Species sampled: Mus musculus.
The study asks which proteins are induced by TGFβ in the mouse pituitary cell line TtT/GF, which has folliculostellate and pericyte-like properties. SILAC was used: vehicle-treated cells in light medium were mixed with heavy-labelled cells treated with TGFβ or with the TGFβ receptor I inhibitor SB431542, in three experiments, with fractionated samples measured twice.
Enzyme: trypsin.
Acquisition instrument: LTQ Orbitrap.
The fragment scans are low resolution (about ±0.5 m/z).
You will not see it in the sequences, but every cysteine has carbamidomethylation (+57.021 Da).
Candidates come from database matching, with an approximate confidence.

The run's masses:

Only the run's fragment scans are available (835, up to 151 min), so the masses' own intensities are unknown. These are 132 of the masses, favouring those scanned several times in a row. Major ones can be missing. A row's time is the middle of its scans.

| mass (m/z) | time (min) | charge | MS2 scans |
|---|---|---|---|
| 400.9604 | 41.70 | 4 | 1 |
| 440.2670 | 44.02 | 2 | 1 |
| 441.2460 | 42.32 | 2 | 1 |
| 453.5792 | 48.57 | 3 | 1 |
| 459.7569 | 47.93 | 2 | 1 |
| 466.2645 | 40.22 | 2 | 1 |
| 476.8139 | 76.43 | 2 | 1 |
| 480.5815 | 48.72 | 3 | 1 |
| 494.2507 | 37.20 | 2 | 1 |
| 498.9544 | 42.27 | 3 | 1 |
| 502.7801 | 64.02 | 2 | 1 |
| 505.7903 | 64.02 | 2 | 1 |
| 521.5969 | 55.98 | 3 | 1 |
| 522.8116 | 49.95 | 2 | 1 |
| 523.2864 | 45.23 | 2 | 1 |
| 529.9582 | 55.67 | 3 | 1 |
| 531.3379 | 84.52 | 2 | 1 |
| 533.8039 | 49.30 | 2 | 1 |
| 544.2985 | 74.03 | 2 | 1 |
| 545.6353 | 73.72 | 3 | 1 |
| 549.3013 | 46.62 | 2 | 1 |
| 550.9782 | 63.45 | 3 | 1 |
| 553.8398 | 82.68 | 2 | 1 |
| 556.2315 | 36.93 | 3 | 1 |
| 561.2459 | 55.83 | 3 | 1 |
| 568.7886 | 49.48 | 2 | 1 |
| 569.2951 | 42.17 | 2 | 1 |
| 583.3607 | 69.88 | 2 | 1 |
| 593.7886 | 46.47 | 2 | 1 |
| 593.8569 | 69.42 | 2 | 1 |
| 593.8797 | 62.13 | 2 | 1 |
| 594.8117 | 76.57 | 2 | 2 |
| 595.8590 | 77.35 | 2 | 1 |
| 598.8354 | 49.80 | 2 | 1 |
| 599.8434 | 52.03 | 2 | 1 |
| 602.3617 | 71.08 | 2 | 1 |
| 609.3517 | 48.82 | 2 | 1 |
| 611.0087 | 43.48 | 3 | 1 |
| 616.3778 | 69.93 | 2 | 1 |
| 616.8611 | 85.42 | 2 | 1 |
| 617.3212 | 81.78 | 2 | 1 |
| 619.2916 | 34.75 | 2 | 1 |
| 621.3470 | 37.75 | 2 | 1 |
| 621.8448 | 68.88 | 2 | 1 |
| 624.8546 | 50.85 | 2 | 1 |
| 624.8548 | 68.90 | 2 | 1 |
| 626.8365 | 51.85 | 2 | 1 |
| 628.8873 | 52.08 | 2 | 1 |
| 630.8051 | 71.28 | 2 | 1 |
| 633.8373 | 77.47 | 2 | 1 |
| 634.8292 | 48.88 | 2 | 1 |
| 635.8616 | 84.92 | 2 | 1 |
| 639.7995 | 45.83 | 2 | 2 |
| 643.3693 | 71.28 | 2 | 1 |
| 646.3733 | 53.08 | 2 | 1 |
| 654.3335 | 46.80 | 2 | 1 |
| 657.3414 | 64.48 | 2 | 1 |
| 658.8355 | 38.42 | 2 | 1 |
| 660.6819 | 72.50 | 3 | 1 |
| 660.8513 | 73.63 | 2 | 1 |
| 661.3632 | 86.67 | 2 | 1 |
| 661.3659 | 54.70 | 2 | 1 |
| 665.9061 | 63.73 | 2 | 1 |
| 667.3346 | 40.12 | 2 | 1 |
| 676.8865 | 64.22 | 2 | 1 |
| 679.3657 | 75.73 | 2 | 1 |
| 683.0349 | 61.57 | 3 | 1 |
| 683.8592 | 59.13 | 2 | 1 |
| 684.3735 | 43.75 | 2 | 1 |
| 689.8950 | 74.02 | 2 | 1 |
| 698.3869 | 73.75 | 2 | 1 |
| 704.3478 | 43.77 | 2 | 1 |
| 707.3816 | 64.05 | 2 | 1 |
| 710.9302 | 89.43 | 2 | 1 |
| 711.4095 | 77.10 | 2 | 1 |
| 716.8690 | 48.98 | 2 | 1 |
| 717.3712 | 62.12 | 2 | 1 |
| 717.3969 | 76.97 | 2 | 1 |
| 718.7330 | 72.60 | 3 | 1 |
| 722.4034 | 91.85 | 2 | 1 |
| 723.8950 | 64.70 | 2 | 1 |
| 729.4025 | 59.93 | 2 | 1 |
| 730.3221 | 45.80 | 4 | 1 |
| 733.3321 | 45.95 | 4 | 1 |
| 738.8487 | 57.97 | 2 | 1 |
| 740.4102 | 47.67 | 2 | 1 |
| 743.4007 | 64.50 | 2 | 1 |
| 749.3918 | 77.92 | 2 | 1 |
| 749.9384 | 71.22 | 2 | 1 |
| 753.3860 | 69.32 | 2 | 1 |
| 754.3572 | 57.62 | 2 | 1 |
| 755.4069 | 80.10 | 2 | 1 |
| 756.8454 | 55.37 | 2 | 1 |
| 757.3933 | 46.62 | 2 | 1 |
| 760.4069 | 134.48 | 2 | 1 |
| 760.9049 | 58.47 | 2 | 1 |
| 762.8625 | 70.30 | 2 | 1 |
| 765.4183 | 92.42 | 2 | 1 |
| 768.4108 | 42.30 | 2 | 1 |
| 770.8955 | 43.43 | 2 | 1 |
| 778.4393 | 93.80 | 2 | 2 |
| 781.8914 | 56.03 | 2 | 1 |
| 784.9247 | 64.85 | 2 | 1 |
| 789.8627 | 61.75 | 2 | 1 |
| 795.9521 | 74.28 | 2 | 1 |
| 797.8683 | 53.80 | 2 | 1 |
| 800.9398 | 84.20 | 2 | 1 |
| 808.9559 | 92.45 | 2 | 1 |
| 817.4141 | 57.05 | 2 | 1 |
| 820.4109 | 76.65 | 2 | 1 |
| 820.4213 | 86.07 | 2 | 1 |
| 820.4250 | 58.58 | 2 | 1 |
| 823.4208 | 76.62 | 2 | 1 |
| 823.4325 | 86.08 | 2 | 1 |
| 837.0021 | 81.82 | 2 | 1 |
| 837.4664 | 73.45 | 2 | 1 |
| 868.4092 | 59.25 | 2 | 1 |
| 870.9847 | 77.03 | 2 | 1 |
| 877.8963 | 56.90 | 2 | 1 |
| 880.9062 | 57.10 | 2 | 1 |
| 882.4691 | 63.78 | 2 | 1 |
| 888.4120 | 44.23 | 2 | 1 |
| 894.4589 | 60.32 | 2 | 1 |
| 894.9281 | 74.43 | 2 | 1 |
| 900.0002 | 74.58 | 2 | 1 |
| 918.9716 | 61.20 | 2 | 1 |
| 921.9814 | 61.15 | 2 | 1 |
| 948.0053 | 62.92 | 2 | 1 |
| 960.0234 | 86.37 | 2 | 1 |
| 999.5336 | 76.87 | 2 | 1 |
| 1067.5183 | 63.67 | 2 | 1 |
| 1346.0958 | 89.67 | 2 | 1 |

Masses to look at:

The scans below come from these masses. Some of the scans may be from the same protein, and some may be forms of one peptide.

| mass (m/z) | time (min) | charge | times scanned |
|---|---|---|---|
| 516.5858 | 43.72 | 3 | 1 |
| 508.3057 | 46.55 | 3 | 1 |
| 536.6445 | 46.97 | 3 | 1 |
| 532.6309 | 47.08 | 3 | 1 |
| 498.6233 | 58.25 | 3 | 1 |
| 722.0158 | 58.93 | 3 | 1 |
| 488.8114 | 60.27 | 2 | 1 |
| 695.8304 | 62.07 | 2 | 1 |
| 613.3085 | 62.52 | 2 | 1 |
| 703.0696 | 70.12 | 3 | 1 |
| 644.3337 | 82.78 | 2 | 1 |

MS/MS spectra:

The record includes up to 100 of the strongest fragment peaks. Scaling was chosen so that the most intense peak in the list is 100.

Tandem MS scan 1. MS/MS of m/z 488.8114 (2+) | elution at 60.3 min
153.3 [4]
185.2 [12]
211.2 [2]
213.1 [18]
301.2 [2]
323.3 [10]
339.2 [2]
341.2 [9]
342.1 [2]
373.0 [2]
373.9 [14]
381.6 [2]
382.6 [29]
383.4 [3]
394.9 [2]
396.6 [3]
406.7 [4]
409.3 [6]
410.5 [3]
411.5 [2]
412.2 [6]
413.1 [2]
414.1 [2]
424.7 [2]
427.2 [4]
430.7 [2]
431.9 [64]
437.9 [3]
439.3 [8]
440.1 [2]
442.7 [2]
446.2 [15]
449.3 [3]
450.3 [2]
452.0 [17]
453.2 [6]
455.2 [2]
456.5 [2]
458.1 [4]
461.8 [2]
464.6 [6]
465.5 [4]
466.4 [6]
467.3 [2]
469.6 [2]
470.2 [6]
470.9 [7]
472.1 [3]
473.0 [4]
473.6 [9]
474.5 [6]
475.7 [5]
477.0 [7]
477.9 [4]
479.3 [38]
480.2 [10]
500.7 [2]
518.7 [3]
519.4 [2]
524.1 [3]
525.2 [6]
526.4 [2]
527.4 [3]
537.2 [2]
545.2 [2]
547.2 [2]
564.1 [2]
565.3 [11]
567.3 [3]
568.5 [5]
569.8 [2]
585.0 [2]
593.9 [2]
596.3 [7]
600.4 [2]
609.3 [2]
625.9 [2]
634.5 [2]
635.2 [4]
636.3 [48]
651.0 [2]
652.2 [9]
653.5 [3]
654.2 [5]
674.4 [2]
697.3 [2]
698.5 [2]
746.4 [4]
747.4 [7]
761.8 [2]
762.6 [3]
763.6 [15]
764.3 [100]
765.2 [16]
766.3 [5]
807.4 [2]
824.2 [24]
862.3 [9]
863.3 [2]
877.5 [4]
Peak identities: 323.3 y3 +GLK[+6.0201]; 565.3 y5 +LE; 636.3 y6 +A; 764.3 y7 +Q; 382.6 y7++; 877.5 y8 +L; 439.3 y8++; 213.1 b2 +VL; 341.2 b3 +Q; 412.2 b4 +A; 654.2 b6 +LE; 746.4 y7-H2O; 747.4 y7-NH3; 373.9 y7-H2O++; 185.2 a2; 479.3 precursor-H2O++; 413.1 b4 13C; 765.2 y7 13C
Ranking:
- VLQALEGLK[+6.0201], probability 0.99
Protein: Small ribosomal subunit protein eS19 (Rps19, Q9CZX8)

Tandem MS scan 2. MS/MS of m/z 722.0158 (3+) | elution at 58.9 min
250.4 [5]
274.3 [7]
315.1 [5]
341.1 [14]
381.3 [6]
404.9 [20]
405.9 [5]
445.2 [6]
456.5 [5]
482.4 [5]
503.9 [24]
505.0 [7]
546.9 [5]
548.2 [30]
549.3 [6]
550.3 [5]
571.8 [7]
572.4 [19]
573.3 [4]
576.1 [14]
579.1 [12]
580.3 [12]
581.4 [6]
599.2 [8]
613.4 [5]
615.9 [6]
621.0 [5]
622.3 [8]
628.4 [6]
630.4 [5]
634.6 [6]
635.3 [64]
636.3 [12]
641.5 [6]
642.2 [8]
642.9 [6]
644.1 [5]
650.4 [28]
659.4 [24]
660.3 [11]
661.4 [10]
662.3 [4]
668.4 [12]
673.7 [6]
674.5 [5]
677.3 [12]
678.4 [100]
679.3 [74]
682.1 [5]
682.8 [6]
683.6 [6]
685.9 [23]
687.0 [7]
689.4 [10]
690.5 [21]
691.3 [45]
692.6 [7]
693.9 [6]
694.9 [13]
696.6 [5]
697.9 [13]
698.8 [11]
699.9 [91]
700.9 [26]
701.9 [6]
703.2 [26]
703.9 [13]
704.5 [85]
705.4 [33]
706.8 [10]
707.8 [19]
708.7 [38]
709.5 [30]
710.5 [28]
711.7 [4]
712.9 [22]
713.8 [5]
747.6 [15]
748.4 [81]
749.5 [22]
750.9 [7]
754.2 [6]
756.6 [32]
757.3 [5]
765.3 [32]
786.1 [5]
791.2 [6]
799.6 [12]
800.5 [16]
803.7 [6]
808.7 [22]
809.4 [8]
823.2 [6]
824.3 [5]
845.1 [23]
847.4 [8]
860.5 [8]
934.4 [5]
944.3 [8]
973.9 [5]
Peak identities: 548.2 y5; 635.3 y6 +S; 748.4 y7 +I; 847.4 y8 +V; 934.4 y9 +S; 860.5 y16++; 445.2 b4; 944.3 b8; 659.4 b12++; 708.7 b13++ +V; 765.3 b14++ +I; 808.7 b15++ +S; 650.4 b12-H2O++; 699.9 b13-H2O++; 549.3 y5 13C; 636.3 y6 13C; 749.5 y7 13C
Ranking:
- CGNLNFTHDGNSVISPVGNR[+6.0201], probability 0.99
Protein: Periodic tryptophan protein 2 homolog (Pwp2, Q8BU03)

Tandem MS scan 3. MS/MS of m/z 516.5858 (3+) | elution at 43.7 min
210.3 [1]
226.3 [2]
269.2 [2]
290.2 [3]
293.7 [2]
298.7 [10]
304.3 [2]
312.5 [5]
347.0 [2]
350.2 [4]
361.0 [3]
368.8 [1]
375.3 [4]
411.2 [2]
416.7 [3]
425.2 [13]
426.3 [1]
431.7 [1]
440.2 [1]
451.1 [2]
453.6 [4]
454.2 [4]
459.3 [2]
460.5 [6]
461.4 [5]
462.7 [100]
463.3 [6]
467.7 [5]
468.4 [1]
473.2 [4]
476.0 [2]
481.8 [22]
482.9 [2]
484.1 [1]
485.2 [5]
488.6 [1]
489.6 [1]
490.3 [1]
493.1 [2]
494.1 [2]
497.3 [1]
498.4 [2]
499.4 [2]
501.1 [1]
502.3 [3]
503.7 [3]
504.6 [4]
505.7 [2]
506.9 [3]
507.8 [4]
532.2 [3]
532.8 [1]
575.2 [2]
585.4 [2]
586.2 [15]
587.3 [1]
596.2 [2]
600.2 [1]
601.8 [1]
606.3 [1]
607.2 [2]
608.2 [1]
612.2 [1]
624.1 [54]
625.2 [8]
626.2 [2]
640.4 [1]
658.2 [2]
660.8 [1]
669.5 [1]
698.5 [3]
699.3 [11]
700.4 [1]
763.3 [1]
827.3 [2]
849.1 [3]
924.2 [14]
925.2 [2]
Peak identities: 485.2 y4; 586.2 y5 +T; 699.3 y6 +I; 350.2 y6++; 827.3 y7 +Q; 924.2 y8 +P; 462.7 y8++; 269.2 b2 +MH; 624.1 b5 +NQI; 312.5 b5++; 361.0 b6++ +P; 425.2 b7++ +Q; 481.8 b8++ +I; 532.2 b9++ +T; 587.3 y5 13C; 625.2 b5 13C; 700.4 y6 13C; 925.2 y8 13C
Ranking:
- MHNQIPQITCDGK[+6.0201], probability 0.99
Protein: ATP-dependent RNA helicase DDX1 (Ddx1, Q91VR5)

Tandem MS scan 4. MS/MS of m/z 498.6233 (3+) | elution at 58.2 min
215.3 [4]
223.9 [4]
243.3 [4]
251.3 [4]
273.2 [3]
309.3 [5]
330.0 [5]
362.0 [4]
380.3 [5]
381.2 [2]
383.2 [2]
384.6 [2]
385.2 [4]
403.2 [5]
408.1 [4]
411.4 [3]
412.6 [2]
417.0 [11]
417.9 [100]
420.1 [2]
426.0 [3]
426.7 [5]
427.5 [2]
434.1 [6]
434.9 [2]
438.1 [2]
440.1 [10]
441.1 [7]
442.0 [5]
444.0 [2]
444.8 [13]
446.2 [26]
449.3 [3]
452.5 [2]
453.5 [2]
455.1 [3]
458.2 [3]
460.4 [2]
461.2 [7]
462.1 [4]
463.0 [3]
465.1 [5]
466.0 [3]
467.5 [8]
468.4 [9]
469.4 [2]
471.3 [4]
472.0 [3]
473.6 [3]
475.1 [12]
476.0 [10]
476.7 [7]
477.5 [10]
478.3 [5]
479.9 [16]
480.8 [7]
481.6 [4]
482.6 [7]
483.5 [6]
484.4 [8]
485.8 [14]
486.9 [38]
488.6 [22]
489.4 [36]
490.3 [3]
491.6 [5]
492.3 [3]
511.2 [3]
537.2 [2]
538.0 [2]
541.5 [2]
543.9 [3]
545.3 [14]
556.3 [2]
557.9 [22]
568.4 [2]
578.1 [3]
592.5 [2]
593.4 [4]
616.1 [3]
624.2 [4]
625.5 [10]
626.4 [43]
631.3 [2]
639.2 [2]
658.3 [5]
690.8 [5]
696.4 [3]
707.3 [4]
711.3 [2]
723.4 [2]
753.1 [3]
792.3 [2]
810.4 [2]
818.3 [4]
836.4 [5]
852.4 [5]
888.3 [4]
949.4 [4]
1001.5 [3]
Peak identities: 309.3 y2 +QR[+6.0201]; 446.2 y3 +H; 545.3 y4 +V; 444.8 y7++ +TEL; 1001.5 y8 +I; 557.9 y9++ +L; 626.4 y10++ +H; 417.9 y10+++; 243.3 b2 +LE; 380.3 b3 +H; 836.4 b7; 475.1 b8++ or b4-H2O; 381.2 b3 13C
Ranking:
- LEHLITELVHQR[+6.0201], probability 0.99
Protein: Cytoplasmic dynein 1 heavy chain 1 (Dync1h1, Q9JHU4)

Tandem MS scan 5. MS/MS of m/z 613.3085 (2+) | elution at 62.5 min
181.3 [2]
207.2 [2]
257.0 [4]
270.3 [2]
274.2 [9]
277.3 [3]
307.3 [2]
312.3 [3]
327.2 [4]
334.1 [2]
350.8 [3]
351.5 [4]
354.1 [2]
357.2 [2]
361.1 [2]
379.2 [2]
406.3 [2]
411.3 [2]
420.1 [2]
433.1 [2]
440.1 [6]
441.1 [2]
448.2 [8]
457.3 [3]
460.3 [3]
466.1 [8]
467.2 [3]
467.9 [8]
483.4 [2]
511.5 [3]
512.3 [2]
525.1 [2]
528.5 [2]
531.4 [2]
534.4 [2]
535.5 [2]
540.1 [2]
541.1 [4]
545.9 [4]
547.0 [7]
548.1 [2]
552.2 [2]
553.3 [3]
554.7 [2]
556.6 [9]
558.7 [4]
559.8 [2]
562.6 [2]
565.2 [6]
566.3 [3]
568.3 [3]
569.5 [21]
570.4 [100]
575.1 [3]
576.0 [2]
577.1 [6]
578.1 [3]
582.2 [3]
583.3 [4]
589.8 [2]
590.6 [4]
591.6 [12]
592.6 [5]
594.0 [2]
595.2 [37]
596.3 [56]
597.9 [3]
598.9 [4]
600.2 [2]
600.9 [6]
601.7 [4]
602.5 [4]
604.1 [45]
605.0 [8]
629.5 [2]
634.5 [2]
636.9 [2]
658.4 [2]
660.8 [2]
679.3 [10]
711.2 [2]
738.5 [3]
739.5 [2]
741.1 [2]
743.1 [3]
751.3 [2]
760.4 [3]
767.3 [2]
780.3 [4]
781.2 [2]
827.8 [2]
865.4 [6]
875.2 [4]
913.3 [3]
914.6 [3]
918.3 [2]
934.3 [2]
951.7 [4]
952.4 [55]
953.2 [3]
Peak identities: 466.1 y4; 565.2 y5 +V; 679.3 y6 +N; 865.4 y7 +W; 952.4 y8 +S; 556.6 y9++ +C; 274.2 b2 +IC; 361.1 b3 +S; 760.4 b6 +WNV; 875.2 b7 +D; 448.2 y4-H2O; 604.1 precursor-H2O++; 467.2 y4 13C; 566.3 y5 13C; 953.2 y8 13C
Ranking:
- ICSWNVDGLR[+6.0201], probability 0.99
Protein: DNA repair nuclease/redox regulator APEX1 (Apex1, P28352)

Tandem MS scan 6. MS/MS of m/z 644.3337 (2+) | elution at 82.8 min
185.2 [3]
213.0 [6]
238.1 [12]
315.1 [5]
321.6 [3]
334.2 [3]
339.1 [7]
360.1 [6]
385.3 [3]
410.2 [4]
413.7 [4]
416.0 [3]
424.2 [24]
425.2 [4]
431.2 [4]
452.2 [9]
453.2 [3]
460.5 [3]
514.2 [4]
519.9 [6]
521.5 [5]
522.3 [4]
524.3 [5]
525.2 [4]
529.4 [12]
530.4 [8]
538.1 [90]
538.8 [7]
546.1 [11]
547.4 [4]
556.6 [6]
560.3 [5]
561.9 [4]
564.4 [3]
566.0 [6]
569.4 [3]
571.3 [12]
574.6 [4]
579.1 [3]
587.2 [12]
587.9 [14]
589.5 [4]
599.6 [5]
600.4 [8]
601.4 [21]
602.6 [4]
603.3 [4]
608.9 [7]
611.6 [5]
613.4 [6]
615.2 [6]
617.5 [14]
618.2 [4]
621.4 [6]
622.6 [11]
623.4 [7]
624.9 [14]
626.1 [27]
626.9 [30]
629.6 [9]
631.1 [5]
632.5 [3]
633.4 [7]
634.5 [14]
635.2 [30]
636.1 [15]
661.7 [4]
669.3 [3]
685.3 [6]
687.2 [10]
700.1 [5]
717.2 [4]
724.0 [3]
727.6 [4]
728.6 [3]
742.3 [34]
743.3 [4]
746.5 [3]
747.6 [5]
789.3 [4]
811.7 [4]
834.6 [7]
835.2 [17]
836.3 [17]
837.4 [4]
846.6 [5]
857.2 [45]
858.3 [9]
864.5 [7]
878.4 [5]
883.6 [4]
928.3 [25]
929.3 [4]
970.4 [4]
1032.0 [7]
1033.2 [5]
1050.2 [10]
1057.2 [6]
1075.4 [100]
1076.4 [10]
Peak identities: 238.1 y2 +GR[+6.0201]; 424.2 y3 +W; 571.3 y4 +F; 742.3 y6 +GN; 857.2 y7 +D; 928.3 y8 +A; 1075.4 y9 +F; 538.1 y9++; 587.9 y10++ +V; 213.0 b2 +IV; 360.1 b3 +F; 431.2 b4 +A; 546.1 b5 +D; 603.3 b6 +G; 717.2 b7 +N; 1050.2 b9 +FW; 836.3 a8; 635.2 precursor-H2O++; 425.2 y3 13C; 743.3 y6 13C; 858.3 y7 13C; 929.3 y8 13C; 1076.4 y9 13C
Ranking:
- IVFADGNFWGR[+6.0201], probability 0.99
Protein: Ornithine aminotransferase, mitochondrial (Oat, P29758)

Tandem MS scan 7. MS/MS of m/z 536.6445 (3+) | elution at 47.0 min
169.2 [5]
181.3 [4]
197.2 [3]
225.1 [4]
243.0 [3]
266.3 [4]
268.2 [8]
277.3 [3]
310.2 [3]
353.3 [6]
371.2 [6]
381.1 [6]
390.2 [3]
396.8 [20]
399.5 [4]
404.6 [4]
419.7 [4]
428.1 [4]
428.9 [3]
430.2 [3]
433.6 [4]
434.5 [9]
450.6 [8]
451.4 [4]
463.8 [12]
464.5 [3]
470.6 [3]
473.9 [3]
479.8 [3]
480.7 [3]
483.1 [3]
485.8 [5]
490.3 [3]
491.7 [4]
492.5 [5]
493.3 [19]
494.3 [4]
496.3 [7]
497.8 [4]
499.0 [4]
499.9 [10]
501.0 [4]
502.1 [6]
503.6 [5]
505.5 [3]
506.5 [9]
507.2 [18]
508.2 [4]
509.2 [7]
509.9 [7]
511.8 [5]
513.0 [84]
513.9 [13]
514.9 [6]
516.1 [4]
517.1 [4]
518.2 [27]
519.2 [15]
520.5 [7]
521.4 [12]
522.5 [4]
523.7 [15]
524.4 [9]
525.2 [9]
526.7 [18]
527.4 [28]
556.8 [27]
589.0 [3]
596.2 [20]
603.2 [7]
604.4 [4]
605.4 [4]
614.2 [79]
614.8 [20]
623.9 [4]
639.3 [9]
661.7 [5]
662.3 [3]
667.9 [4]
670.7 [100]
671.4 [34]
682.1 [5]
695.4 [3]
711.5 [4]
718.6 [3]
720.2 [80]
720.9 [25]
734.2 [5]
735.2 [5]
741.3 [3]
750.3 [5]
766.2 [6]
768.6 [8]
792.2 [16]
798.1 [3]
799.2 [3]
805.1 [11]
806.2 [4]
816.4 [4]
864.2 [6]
Peak identities: 509.2 y4; 596.2 y5 +S; 695.4 y6 +V; 396.8 y7++ +P; 463.8 y8++ +K[+6.0201]; 521.4 y9++ +D; 556.8 y10++ +A; 614.2 y11++ +D; 670.7 y12++ +I; 720.2 y13++ +V; 169.2 b2 +AP; 268.2 b3 +V; 496.3 b5 +ID; 816.4 b8 +ADK[+6.0201]; 507.2 b10++ or y14-H2O+++
Ranking:
- APVIDADK[+6.0201]PVSSQLR[+6.0201], probability 0.99
Protein: Cytoplasmic dynein 1 heavy chain 1 (Dync1h1, Q9JHU4)

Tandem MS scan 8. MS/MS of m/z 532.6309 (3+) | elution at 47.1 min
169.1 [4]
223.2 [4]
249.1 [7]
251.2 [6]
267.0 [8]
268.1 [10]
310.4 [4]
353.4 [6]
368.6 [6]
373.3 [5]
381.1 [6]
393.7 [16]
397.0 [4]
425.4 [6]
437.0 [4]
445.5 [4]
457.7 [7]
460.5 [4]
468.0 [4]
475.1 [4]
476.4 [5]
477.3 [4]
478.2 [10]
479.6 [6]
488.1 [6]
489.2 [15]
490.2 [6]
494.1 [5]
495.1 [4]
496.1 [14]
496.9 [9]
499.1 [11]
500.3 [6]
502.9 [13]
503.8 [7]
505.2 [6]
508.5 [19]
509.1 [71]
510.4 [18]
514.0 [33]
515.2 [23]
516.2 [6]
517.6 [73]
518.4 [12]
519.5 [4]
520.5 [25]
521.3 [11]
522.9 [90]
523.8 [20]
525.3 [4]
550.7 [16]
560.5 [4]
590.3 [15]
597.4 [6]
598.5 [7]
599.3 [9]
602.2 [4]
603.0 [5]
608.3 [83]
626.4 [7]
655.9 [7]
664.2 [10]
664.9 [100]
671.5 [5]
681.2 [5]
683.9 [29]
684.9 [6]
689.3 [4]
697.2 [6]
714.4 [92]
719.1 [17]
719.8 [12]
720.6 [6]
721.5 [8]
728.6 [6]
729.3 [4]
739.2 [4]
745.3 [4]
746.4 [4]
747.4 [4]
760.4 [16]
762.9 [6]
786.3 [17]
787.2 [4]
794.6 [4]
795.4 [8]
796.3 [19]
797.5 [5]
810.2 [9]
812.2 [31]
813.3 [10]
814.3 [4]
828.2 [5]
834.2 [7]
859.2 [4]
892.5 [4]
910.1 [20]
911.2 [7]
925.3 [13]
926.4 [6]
Compared with scan 7, the neutral mass is about 12.04 Da lighter. Recurring here: that scan's b2, b3 and b5. Shifted by that mass, divided by the ion's charge: that scan's y10++ to 550.7, y11++ to 608.3, y12++ to 664.9, y13++ to 714.4.
Peak identities: 590.3 y5; 689.3 y6 +V; 786.3 y7 +P; 393.7 y7++; 550.7 y10++ +ADK; 608.3 y11++ +D; 664.9 y12++ +I; 714.4 y13++ +V; 509.1 y14+++ +P; 169.1 b2 +AP; 268.1 b3 +V; 381.1 b4 +I; 496.1 b5 +D; 810.2 b8 +ADK; 478.2 b5-H2O; 787.2 y7 13C
Ranking:
- APVIDADKPVSSQLR, probability 0.99
Protein: Cytoplasmic dynein 1 heavy chain 1 (Dync1h1, Q9JHU4)

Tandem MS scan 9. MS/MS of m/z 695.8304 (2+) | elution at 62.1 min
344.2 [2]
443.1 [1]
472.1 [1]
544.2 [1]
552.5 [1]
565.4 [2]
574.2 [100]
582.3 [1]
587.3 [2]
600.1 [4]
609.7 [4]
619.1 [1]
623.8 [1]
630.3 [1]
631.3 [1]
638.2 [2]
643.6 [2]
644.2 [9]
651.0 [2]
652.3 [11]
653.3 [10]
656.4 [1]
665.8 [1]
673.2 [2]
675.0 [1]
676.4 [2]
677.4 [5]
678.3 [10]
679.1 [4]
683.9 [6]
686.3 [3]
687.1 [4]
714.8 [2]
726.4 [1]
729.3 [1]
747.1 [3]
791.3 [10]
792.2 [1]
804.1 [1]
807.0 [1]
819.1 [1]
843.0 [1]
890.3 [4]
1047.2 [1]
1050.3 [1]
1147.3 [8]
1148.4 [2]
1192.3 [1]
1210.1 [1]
Peak identities: 644.2 y6; 791.3 y7 +F; 890.3 y8 +V; 1147.3 y10 +PC; 574.2 y10++; 609.7 y11++ +A; 600.1 b6; 747.1 b7 +F; 792.2 y7 13C; 1148.4 y10 13C
Ranking:
- DGAPCVFGGSVYR[+6.0201], probability 0.99
Protein: CCN family member 2 (Ccn2, P29268)

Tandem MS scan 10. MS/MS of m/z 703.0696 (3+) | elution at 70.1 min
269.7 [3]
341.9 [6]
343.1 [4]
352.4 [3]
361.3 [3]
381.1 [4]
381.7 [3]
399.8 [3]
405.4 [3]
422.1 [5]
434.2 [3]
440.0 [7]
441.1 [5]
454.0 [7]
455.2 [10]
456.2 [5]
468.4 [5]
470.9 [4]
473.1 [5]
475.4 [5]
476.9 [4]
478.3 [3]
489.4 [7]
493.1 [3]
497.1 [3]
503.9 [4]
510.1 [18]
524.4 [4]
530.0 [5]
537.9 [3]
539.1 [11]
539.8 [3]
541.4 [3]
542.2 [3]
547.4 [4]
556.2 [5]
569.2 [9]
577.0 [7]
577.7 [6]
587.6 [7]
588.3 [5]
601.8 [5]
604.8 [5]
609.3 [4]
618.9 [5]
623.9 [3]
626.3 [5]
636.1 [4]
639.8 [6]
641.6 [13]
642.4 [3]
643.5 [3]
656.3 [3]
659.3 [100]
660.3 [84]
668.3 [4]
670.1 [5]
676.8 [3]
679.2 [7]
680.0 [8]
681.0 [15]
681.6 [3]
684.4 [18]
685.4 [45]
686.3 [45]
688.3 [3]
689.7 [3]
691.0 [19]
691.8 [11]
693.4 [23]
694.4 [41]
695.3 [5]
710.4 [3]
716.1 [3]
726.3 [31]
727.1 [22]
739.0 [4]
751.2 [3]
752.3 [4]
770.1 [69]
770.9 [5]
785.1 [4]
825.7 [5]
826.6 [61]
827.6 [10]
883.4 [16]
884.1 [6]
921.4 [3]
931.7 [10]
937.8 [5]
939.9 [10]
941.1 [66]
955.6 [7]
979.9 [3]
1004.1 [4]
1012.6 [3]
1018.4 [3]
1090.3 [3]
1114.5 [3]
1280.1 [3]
Peak identities: 694.4 y6; 510.1 y9++ +PQV; 641.6 y11++ +EK[+6.0201]; 726.3 y13++ +GI; 770.1 y14++ +S; 883.4 y16++ +IL; 569.2 b5; 656.3 b6 +S; 955.6 b9 +GIE; 931.7 y17-H2O++; 685.4 a7; 826.6 y15++ or b8; 695.3 y6 13C
Ranking:
- VQDILSGIEK[+6.0201]PQVSNIQAR[+6.0201], probability 0.99
Protein: Fibronectin type III domain-containing protein 3B (Fndc3b, Q6NWW9)

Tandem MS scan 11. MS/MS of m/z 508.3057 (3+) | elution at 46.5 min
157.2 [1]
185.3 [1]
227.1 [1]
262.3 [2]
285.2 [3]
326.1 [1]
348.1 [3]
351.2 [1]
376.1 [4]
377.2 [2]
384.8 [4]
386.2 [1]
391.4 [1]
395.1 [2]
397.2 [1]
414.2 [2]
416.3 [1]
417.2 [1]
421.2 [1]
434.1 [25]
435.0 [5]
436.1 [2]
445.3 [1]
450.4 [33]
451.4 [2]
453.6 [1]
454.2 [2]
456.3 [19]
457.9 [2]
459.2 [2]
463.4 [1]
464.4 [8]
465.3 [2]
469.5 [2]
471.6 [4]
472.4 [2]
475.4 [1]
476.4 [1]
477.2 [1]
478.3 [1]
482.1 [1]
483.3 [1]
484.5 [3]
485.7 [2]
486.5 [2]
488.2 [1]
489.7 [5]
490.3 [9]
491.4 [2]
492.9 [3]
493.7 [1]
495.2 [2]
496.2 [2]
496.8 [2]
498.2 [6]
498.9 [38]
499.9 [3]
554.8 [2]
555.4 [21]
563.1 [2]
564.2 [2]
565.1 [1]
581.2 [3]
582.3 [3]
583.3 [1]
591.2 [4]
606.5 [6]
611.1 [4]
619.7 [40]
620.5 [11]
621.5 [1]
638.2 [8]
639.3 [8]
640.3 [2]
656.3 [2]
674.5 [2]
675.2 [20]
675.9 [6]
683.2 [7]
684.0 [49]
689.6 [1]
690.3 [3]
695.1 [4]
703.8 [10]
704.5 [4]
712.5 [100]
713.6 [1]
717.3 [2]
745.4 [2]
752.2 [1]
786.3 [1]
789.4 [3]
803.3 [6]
Peak identities: 606.5 y6; 384.8 y7++ +R[+6.0201]; 498.9 y9++ +EV; 555.4 y10++ +I; 619.7 y11++ +E; 684.0 y12++ +Q; 456.3 y12+++; 712.5 y13++ +G; 285.2 b3 +VGQ; 414.2 b4 +E; 675.2 y12-H2O++; 434.1 y8++ or y4-H2O; 450.4 b8-H2O++ or y12-H2O+++; 703.8 y13-H2O++ or y13-NH3++
Ranking:
- VGQEIEVR[+6.0201]PGIVSK[+6.0201], probability 0.99
Protein: Eukaryotic translation initiation factor 2 subunit 3, X-linked (Eif2s3x, Q9Z0N1) (or a close relative)

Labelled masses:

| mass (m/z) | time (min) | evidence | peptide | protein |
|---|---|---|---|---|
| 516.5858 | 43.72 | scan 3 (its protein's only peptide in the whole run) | MHNQIPQITCDGK[+6.0201] | Ddx1 (rests on one peptide) |
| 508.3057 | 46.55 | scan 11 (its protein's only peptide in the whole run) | VGQEIEVR[+6.0201]PGIVSK[+6.0201] | Eif2s3x (or a close relative) (rests on one peptide) |
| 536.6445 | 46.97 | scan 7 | APVIDADK[+6.0201]PVSSQLR[+6.0201] | Dync1h1 |
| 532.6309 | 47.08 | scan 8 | APVIDADKPVSSQLR | Dync1h1 |
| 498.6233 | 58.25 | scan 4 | LEHLITELVHQR[+6.0201] | Dync1h1 |
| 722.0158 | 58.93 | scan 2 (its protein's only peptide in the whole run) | CGNLNFTHDGNSVISPVGNR[+6.0201] | Pwp2 (rests on one peptide) |
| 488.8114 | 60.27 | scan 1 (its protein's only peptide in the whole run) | VLQALEGLK[+6.0201] | Rps19 (rests on one peptide) |
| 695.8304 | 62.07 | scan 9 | DGAPCVFGGSVYR[+6.0201] | Ccn2 |
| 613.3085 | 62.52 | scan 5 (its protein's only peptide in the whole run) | ICSWNVDGLR[+6.0201] | Apex1 (rests on one peptide) |
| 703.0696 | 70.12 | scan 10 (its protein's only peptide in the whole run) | VQDILSGIEK[+6.0201]PQVSNIQAR[+6.0201] | Fndc3b (rests on one peptide) |
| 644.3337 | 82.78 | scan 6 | IVFADGNFWGR[+6.0201] | Oat |

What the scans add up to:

- Scans 4, 7 and 8: 2 peptides of Cytoplasmic dynein 1 heavy chain 1 (Dync1h1, Q9JHU4). These scans cover residues 120-134 and 1806-1817 of its 4644 residues.